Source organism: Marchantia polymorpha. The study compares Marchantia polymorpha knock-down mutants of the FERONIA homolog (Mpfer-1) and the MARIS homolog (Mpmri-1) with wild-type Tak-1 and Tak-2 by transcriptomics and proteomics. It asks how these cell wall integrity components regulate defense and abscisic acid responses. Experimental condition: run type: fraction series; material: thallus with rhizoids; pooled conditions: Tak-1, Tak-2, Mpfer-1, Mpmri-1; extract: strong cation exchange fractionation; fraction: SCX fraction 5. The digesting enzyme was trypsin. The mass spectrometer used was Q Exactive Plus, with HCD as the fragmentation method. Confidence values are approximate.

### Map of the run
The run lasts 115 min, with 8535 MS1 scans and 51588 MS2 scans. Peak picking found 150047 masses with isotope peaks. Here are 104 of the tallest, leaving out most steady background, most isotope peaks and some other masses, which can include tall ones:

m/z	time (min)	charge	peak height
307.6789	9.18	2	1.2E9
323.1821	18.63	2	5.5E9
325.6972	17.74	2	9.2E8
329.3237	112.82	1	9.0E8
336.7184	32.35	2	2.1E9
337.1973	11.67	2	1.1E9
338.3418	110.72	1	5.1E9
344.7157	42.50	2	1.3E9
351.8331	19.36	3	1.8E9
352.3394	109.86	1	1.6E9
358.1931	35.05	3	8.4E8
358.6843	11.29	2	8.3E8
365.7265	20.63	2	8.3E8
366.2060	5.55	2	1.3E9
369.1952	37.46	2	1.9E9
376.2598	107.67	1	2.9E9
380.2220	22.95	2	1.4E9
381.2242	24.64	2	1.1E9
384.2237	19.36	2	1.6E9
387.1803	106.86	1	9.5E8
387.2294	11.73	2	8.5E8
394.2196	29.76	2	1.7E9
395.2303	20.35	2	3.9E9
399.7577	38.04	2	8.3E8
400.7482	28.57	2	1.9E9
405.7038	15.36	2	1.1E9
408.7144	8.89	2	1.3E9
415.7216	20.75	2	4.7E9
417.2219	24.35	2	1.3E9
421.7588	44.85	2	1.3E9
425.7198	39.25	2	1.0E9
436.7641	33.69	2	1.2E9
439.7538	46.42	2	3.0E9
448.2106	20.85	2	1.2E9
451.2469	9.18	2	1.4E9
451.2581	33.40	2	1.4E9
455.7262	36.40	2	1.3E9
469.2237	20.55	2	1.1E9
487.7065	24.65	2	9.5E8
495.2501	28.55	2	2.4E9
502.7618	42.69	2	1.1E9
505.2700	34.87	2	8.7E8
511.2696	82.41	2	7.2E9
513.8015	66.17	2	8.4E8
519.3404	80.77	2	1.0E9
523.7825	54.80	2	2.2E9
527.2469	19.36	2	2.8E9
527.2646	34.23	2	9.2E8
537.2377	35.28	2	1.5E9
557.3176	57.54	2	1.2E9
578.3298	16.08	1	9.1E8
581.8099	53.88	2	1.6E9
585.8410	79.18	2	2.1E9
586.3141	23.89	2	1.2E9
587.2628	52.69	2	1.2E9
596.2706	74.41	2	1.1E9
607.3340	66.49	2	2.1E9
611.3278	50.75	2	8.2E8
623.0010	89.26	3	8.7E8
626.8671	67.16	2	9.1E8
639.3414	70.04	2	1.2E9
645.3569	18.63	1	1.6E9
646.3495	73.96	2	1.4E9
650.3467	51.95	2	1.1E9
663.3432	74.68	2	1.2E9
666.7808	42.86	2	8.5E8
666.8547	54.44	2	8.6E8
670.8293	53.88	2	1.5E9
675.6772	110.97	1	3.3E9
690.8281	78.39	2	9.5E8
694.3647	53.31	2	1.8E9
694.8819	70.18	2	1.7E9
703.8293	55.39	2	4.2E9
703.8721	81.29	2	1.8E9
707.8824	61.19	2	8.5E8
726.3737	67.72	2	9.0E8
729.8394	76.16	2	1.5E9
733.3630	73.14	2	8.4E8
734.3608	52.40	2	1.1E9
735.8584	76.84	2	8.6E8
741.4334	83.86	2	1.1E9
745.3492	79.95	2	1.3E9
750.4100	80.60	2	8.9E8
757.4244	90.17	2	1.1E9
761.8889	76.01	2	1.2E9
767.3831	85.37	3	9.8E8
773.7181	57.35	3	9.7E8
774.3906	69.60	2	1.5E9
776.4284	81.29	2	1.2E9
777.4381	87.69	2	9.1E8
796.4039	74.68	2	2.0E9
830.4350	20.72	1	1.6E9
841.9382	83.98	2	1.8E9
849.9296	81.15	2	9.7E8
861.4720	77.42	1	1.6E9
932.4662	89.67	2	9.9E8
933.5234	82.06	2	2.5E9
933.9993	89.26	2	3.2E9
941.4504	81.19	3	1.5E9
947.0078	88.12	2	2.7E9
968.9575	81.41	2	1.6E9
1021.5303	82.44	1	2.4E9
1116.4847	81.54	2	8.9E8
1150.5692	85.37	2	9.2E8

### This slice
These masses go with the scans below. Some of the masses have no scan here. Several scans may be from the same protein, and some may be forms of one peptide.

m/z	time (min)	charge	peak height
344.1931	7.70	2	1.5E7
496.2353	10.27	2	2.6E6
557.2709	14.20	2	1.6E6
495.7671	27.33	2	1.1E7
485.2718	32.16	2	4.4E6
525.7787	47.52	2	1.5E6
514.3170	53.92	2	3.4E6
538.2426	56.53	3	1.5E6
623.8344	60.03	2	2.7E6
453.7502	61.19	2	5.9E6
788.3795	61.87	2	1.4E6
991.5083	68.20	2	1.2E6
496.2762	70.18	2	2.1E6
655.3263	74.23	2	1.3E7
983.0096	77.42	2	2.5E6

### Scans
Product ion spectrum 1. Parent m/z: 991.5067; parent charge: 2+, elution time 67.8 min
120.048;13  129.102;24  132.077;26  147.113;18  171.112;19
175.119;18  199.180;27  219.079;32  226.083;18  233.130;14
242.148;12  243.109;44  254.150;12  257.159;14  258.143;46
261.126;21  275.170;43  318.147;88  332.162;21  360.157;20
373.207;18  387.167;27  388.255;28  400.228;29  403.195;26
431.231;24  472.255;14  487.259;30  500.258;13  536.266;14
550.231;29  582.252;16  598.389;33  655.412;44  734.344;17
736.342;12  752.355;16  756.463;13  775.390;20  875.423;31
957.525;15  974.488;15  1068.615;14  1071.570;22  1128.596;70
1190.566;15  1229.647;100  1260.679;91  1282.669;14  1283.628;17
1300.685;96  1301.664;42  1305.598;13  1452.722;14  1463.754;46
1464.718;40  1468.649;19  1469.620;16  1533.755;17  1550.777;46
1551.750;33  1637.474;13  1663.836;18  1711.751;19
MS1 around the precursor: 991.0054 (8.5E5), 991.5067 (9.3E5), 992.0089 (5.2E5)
Peak labels: 129.102 is y1-18, 147.113 is y1, 171.112 is b2, 219.079 is internal AM(ox), 233.130 is internal M(ox)L-28, 242.148 is internal IQ, 254.150 is b3-64, 257.159 is y2-18, 258.143 is y2-17, 261.126 is internal M(ox)L, 275.170 is y2, 318.147 is b3, 332.162 is internal AM(ox)L, 388.255 is y3, 431.231 is b4, 500.258 is b5-18, 598.389 is y5, 655.412 is y6, 734.344 is b7-18, 752.355 is b7, 756.463 is y7, 957.525 is y9, 1071.570 is y10, 1128.596 is y11, 1229.647 is y12, 1282.669 is y13-18, 1300.685 is y13, 1463.754 is y14, 1533.755 is y15-17, 1550.777 is y15, 1663.836 is y16
Best hit: VAM(ox)LSYATGNSNTGPLIQK with an M+1 precursor
Match probability: 0.99
Close rivals: n/a
Protein: Phosphate acetyltransferase (Mp_1g11710, A0AAF6AP36)

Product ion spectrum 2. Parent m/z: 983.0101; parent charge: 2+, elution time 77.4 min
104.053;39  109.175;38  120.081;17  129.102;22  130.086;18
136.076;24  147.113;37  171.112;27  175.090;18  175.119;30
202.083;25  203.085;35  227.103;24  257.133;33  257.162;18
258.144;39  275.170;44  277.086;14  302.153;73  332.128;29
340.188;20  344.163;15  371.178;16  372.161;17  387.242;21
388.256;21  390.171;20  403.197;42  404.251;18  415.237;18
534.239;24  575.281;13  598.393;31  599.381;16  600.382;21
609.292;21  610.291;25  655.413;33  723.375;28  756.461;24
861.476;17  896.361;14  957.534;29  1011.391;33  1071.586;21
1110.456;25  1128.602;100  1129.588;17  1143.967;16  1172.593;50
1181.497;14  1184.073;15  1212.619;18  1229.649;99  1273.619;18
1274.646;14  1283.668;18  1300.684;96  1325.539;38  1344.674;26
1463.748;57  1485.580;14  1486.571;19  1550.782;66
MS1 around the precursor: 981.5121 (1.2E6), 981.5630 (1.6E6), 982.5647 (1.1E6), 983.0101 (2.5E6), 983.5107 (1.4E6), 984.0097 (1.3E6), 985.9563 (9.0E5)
Peak labels: 104.053 is immonium M, 129.102 is y1-18, 130.086 is y1-17, 136.076 is immonium Y, 147.113 is y1, 171.112 is b2, 175.090 is internal AM-28, 202.083 is internal NS, 203.085 is internal AM, 257.162 is y2-18, 258.144 is y2-17, 275.170 is y2, 302.153 is b3, 387.242 is a4, 388.256 is y3, 415.237 is b4, 598.393 is y5, 655.413 is y6, 723.375 is y14-18(2+), 756.461 is y7, 957.534 is y9, 1071.586 is y10, 1128.602 is y11, 1212.619 is y12-17, 1229.649 is y12, 1283.668 is y13-17, 1300.684 is y13, 1463.748 is y14, 1550.782 is y15
Best hit: VAMLSYATGNSNTGPLIQK
Match probability: 0.99
Close rivals: n/a
Protein: Phosphate acetyltransferase (Mp_1g11710, A0AAF6AP36)

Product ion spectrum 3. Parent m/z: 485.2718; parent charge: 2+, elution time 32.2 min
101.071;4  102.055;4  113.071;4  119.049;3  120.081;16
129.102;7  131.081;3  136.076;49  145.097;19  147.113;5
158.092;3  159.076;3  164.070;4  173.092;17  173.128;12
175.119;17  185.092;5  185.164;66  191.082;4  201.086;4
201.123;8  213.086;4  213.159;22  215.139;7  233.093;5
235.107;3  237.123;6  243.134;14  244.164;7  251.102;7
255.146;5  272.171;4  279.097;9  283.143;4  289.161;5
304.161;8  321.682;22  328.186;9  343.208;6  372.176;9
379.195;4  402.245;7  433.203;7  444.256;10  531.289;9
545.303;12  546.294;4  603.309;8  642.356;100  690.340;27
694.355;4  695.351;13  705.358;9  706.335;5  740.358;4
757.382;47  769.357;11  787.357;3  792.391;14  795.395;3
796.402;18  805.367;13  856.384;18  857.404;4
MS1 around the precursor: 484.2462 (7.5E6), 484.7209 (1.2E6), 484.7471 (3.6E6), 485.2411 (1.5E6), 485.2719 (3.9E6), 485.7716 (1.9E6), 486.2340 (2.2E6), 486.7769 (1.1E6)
Peak labels: 158.092 is y1-17, 175.119 is y1, 185.092 is internal DP-28, 185.164 is a2, 213.086 is internal DP, 213.159 is b2, 255.146 is y2-17, 272.171 is y2, 321.682 is y6(2+), 328.186 is b3, 343.208 is y3, 379.195 is y7(2+), 444.256 is y4, 545.303 is y5, 642.356 is y6, 740.358 is y7-17, 757.382 is y7
Best hit: IVDPTTAPR
Match probability: 0.99
Close rivals: n/a
Protein: Phosphate acetyltransferase (Mp_1g11710, A0AAF6AP36)
Another precursor seems to contribute: TATYELGGR (2+), giving 173.092 is b2, 289.161 is y3, 402.245 is y4, 531.289 is y5, 694.355 is y6, 795.395 is y7

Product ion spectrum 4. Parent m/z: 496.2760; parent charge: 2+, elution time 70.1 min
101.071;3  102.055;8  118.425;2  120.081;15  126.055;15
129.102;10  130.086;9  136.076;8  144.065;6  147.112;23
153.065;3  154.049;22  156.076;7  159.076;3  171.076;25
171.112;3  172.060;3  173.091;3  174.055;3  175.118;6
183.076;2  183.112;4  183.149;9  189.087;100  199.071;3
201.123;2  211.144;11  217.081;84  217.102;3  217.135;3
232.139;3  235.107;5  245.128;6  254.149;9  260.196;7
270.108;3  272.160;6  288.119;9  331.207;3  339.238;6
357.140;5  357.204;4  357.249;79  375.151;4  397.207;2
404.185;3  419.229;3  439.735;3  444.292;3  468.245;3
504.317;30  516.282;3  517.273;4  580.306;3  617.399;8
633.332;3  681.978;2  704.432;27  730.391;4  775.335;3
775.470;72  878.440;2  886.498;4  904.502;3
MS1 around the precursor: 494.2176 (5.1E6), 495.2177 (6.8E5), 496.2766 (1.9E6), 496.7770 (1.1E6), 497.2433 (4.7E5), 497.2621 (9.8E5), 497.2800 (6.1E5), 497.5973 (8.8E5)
Peak labels: 102.055 is immonium E, 120.081 is immonium F, 129.102 is y1-18, 130.086 is y1-17, 147.112 is y1, 159.076 is internal AS, 183.112 is internal SI-18, 183.149 is internal PL-28, 189.087 is a2, 199.071 is b2-18, 201.123 is internal SI, 211.144 is internal PL, 217.081 is b2, 217.135 is internal FP-28, 245.128 is internal FP, 254.149 is internal ASI-18, 260.196 is y2, 270.108 is b3-18, 272.160 is internal ASI, 288.119 is b3, 339.238 is y3-18, 357.140 is b4-18, 357.249 is y3, 375.151 is b4, 419.229 is internal ASIF, 504.317 is y4, 617.399 is y5, 704.432 is y6, 775.470 is y7, 886.498 is y8-18
Best hit: SEASIFPLK
Match probability: 0.99
Close rivals: n/a
Protein: N-acetyltransferase domain-containing protein (AXG93_1952s1120, A0A176WNW5)

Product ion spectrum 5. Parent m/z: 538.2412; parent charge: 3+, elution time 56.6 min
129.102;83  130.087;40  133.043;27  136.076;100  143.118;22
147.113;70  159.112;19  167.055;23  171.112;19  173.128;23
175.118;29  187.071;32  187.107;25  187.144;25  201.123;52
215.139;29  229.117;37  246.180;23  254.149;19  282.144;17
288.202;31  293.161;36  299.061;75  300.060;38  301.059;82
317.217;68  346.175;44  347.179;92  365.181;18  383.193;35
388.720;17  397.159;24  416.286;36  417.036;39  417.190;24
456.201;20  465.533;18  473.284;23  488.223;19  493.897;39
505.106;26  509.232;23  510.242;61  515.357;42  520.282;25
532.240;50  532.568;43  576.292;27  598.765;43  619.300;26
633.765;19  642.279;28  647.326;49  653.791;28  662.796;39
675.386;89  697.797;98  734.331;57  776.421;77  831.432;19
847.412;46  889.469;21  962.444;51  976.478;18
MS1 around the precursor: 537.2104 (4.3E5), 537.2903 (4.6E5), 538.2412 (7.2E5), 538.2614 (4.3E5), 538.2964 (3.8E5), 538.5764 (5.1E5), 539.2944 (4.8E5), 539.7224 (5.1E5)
Peak labels: -
Best hit: none found

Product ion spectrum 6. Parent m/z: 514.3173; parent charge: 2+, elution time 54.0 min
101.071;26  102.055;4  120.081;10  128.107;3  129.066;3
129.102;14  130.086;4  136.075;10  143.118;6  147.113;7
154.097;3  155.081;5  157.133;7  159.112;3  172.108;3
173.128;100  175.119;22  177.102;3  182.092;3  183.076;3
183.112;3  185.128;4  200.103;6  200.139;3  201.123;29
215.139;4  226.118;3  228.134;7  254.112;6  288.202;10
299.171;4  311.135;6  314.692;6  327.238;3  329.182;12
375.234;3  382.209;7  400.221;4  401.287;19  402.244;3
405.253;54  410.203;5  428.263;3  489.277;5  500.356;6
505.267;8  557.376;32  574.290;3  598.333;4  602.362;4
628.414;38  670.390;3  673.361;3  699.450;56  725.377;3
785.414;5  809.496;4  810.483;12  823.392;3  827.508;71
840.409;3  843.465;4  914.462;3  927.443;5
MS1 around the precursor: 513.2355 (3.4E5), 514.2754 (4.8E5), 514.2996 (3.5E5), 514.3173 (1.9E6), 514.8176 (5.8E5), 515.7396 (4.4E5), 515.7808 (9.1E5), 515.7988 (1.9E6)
Peak labels: 101.071 is immonium Q, 129.066 is internal AG, 172.108 is internal QA-28, 173.128 is a2, 175.119 is y1, 183.112 is b2-18, 200.103 is internal QA, 200.139 is internal VQ-28, 201.123 is b2, 228.134 is internal VQ, 288.202 is y2, 299.171 is internal VQA, 329.182 is b3, 382.209 is b4-18, 400.221 is b4, 401.287 is y3, 500.356 is y4, 557.376 is y5, 628.414 is y6, 699.450 is y7, 810.483 is y8-17, 827.508 is y8
Best hit: TVQAAGVILR
Match probability: 0.99
Close rivals: n/a
Protein: Phosphate acetyltransferase (Mp_1g11710, A0AAF6AP36)

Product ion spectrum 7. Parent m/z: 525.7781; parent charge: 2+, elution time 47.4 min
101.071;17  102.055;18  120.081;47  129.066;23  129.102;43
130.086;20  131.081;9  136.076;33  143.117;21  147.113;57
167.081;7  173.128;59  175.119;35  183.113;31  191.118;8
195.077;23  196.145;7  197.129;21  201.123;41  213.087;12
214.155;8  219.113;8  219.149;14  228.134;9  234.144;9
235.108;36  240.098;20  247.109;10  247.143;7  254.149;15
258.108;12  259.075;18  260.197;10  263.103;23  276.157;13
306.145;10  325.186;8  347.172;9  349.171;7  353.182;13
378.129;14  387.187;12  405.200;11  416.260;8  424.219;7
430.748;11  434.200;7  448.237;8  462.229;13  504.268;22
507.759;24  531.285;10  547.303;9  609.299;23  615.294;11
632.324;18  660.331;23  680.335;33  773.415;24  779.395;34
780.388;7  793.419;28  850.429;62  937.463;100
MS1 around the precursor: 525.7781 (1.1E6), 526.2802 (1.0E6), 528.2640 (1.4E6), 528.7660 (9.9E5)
Peak labels: 101.071 is immonium Q, 102.055 is immonium E, 120.081 is immonium F, 129.102 is y1-18, 130.086 is y1-17, 147.113 is y1, 173.128 is a2, 183.113 is b2-18, 191.118 is internal AF-28, 201.123 is b2, 219.113 is internal AF, 228.134 is internal QV, 254.149 is b3-18, 276.157 is y2, 306.145 is internal SAF, 347.172 is internal AFQ, 387.187 is y3-18, 405.200 is y3, 434.200 is internal SAFQ, 504.268 is y4, 615.294 is y5-17, 632.324 is y5, 779.395 is y6, 850.429 is y7, 937.463 is y8
Best hit: ISAFQVEEK
Match probability: 0.99
Close rivals: n/a
Protein: N-acetyltransferase domain-containing protein (AXG93_1952s1120, A0A176WNW5)
Another precursor seems to contribute: EQLAFATDR (2+), giving 175.119 is y1, 258.108 is b2, 462.229 is y4, 609.299 is y5, 680.335 is y6, 793.419 is y7

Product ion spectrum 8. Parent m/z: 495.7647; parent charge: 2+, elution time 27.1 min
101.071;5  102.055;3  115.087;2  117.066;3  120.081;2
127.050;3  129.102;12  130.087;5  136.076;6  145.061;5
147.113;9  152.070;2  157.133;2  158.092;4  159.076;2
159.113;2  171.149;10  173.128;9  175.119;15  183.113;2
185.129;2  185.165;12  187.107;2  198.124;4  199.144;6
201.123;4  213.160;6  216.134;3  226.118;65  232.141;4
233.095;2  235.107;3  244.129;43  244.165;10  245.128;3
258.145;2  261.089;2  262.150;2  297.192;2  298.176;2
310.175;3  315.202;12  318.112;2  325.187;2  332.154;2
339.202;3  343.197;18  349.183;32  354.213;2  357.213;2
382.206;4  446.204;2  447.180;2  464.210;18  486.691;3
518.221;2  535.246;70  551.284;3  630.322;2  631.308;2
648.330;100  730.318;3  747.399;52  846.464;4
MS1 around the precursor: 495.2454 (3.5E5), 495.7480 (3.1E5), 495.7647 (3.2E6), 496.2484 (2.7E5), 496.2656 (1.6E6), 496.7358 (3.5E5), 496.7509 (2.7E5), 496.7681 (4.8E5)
Peak labels: 117.066 is a2, 127.050 is b2-18, 145.061 is b2, 157.133 is internal IA-28, 158.092 is y1-17, 159.113 is internal SV-28, 171.149 is internal VV-28, 175.119 is y1, 185.129 is internal IA, 185.165 is internal VI-28, 187.107 is internal SV, 199.144 is internal VV, 213.160 is internal VI, 216.134 is a3, 226.118 is b3-18, 244.129 is b3, 262.150 is y2, 315.202 is a4, 325.187 is b4-18, 332.154 is y3-17, 343.197 is b4, 349.183 is y3, 446.204 is y4-18, 447.180 is y4-17, 464.210 is y4, 518.221 is y5-17, 535.246 is y5, 630.322 is y6-18, 631.308 is y6-17, 648.330 is y6, 747.399 is y7, 846.464 is y8
Best hit: GSVVIADSSR
Match probability: 0.99
Close rivals: n/a
Protein: Phosphate acetyltransferase (Mp_1g11710, A0AAF6AP36)

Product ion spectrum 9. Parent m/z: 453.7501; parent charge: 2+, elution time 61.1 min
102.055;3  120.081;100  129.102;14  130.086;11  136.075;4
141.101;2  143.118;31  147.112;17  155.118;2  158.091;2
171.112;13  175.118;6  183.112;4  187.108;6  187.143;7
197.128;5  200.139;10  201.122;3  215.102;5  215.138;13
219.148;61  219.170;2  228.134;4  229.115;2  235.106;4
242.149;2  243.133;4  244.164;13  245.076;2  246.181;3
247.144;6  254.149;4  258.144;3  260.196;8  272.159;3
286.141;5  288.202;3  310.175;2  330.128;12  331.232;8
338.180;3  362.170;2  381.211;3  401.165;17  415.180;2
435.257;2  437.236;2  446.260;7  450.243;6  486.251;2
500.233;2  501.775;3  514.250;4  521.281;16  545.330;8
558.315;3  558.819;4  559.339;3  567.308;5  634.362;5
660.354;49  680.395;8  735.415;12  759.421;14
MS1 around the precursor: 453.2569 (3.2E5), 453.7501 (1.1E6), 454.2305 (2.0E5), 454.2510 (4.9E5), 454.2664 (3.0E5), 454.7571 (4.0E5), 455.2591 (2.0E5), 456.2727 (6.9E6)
Peak labels: 120.081 is immonium F, 129.102 is y1-18, 130.086 is y1-17, 147.112 is y1, 187.108 is internal VD-28, 215.102 is internal VD, 219.148 is a2, 247.144 is b2, 260.196 is y2, 286.141 is internal VDA, 330.128 is internal DVD, 331.232 is y3, 362.170 is b3, 401.165 is internal DVDA, 446.260 is y4, 545.330 is y5, 660.354 is y6, 759.421 is y7
Best hit: FVDVDALK
Match probability: 0.99
Close rivals: n/a
Protein: Phosphate acetyltransferase (Mp_1g11710, A0AAF6AP36)
Another precursor seems to contribute: AVTLAGFAR (2+), giving 171.112 is b2, 175.118 is y1, 272.159 is b3, 450.243 is y4, 521.281 is y5, 634.362 is y6, 735.415 is y7

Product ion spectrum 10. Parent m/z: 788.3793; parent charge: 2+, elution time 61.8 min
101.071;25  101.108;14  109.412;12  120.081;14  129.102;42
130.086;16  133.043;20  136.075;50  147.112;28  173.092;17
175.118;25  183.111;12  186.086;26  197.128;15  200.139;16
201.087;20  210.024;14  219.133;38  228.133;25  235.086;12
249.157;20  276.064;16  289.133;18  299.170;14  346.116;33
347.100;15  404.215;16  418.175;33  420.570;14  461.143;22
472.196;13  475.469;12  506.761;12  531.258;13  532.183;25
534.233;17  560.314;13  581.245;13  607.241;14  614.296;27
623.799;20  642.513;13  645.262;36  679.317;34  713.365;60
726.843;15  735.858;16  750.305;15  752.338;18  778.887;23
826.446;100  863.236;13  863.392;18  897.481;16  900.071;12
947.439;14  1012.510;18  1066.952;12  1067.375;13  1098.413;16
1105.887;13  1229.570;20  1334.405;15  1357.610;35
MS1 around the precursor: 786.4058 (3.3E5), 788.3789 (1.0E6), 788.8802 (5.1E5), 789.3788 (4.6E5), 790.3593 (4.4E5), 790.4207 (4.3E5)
Peak labels: 101.071 is immonium Q, 101.108 is immonium K, 133.043 is a1, 219.133 is y2, 289.133 is b2, 299.170 is internal GQL, 346.116 is internal C(cam)GQ, 347.100 is internal ADC(cam), 404.215 is y4, 418.175 is b3, 461.143 is internal DC(cam)GQ, 506.761 is b9(2+), 614.296 is b5, 679.317 is b12(2+), 713.365 is b6, 726.843 is b13-18(2+), 735.858 is b13(2+), 750.305 is y7, 826.446 is b7, 863.392 is y8, 897.481 is b8, 1012.510 is b9, 1229.570 is b11, 1357.610 is b12
Best hit: C(cam)KQ(deam)PVVIADC(cam)GQLS
Match probability: 0.99
Close rivals: n/a
Protein: Peptidyl-prolyl cis-trans isomerase (AXG93_3932s1030, A0A176VHH1)

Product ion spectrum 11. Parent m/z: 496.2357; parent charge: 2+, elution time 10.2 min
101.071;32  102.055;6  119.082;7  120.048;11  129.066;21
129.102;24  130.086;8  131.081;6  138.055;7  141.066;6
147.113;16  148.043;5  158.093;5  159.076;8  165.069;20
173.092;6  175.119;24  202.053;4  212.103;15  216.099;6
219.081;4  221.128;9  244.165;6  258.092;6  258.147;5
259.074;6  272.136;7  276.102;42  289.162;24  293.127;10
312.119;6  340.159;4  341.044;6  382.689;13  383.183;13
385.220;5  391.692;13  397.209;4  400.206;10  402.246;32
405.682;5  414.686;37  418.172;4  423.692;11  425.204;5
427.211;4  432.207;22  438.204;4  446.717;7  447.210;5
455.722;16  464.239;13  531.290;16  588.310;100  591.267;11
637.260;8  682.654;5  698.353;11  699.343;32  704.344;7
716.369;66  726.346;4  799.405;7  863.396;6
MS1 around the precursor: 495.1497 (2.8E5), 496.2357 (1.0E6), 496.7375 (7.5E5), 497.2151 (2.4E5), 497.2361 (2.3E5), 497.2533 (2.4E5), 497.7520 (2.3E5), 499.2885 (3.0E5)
Peak labels: 101.071 is a2, 102.055 is immonium E, 129.066 is b2, 158.093 is y1-17, 175.119 is y1, 212.103 is b3-64, 219.081 is internal AM(ox), 258.092 is b3-18, 272.136 is y2-17, 276.102 is b3, 289.162 is y2, 340.159 is b4-64, 385.220 is y3-17, 400.206 is y7-64(2+), 402.246 is y3, 423.692 is y7-17(2+), 432.207 is y7(2+), 464.239 is precursor-64(2+), 531.290 is y4, 588.310 is y5, 698.353 is y6-18, 699.343 is y6-17, 716.369 is y6, 799.405 is y7-64, 863.396 is y7
Best hit: GAM(ox)QGEINR
Match probability: 0.99
Close rivals: n/a
Protein: Phosphate acetyltransferase (Mp_1g11710, A0AAF6AP36)

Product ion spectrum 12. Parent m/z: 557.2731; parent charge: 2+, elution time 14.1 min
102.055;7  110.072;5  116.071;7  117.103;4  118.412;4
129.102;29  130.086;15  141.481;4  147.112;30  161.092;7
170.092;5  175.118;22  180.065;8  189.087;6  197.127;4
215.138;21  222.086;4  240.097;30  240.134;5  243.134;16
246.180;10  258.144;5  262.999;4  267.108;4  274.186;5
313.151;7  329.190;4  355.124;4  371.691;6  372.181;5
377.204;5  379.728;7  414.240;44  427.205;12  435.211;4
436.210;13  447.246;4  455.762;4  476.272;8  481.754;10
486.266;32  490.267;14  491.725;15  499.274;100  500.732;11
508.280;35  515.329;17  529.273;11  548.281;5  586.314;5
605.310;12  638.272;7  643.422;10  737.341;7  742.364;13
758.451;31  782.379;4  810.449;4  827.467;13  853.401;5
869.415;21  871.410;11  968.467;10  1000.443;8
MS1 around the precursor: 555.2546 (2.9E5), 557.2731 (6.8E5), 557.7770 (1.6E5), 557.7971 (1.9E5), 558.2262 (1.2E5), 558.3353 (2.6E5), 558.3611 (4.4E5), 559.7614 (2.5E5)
Peak labels: 102.055 is immonium E, 110.072 is immonium H, 129.102 is y1-18, 130.086 is y1-17, 147.112 is y1, 215.138 is a2, 243.134 is b2, 258.144 is y2-18, 371.691 is y6(2+), 372.181 is b3, 377.204 is y3, 427.205 is y7-18(2+), 436.210 is y7(2+), 476.272 is y4, 491.725 is y8-18(2+), 500.732 is y8(2+), 605.310 is y5, 638.272 is b5, 737.341 is b6, 742.364 is y6, 853.401 is y7-18, 871.410 is y7, 1000.443 is y8
Best hit: LEEHEVTEK
Match probability: 0.99
Close rivals: n/a
Protein: N-acetyltransferase domain-containing protein (AXG93_1952s1120, A0A176WNW5)

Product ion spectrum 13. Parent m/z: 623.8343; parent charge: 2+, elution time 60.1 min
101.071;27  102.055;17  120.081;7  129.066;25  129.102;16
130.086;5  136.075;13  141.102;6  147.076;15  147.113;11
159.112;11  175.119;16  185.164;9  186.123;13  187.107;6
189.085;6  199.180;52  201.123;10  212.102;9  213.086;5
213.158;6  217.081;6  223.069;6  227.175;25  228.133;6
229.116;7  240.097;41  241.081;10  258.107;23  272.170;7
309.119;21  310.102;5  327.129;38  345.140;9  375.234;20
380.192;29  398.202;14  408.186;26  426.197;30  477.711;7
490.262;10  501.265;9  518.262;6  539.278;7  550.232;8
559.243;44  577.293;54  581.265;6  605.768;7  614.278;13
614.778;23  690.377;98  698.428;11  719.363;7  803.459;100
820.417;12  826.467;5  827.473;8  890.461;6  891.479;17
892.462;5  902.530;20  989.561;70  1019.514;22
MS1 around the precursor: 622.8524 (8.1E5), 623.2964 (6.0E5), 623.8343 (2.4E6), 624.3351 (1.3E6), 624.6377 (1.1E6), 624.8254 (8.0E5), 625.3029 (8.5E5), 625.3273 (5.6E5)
Peak labels: 101.071 is immonium Q, 102.055 is a1, 159.112 is internal SV-28, 175.119 is y1, 185.164 is internal VI-28, 187.107 is internal SV, 199.180 is internal IL-28, 201.123 is internal LS, 213.158 is internal VI, 227.175 is internal IL, 240.097 is b2-18, 241.081 is b2-17, 258.107 is b2, 327.129 is b3-18, 345.140 is b3, 375.234 is y3, 426.197 is b4-18, 490.262 is y4, 539.278 is b5-18, 577.293 is y5, 690.377 is y6, 803.459 is y7, 902.530 is y8, 989.561 is y9
Best hit: EQSVILSDSIR
Match probability: 0.99
Close rivals: n/a
Protein: N-acetyltransferase domain-containing protein (AXG93_1952s1120, A0A176WNW5)

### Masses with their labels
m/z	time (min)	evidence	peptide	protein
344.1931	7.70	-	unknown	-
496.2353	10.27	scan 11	GAM(ox)QGEINR	Phosphate acetyltransferase (A0AAF6AP36)
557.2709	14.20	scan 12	LEEHEVTEK	N-acetyltransferase domain-containing protein (A0A176WNW5)
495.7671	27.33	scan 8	GSVVIADSSR	Phosphate acetyltransferase (A0AAF6AP36)
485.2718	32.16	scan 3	IVDPTTAPR	Phosphate acetyltransferase (A0AAF6AP36)
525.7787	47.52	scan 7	ISAFQVEEK	N-acetyltransferase domain-containing protein (A0A176WNW5)
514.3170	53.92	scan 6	TVQAAGVILR	Phosphate acetyltransferase (A0AAF6AP36)
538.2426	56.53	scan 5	unknown	-
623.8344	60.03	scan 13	EQSVILSDSIR	N-acetyltransferase domain-containing protein (A0A176WNW5)
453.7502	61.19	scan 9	FVDVDALK	Phosphate acetyltransferase (A0AAF6AP36)
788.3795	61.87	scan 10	C(cam)KQ(deam)PVVIADC(cam)GQLS	Peptidyl-prolyl cis-trans isomerase (A0A176VHH1)
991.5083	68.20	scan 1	VAM(ox)LSYATGNSNTGPLIQK with an M+1 precursor	Phosphate acetyltransferase (A0AAF6AP36)
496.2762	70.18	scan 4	SEASIFPLK	N-acetyltransferase domain-containing protein (A0A176WNW5)
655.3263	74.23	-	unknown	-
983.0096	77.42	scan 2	VAMLSYATGNSNTGPLIQK	Phosphate acetyltransferase (A0AAF6AP36)

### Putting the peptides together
- Scans 1, 2, 3, 6, 8, 9 and 11: 6 peptides of Phosphate acetyltransferase (Mp_1g11710, A0AAF6AP36). These scans cover residues 175-183, 222-229, 306-315, 451-460, 491-499 and 622-640 of its 765 residues.
- Scans 4, 7, 12 and 13: 4 peptides of N-acetyltransferase domain-containing protein (AXG93_1952s1120, A0A176WNW5). These scans cover residues 282-290, 339-349, 404-412 and 603-611 of its 1014 residues.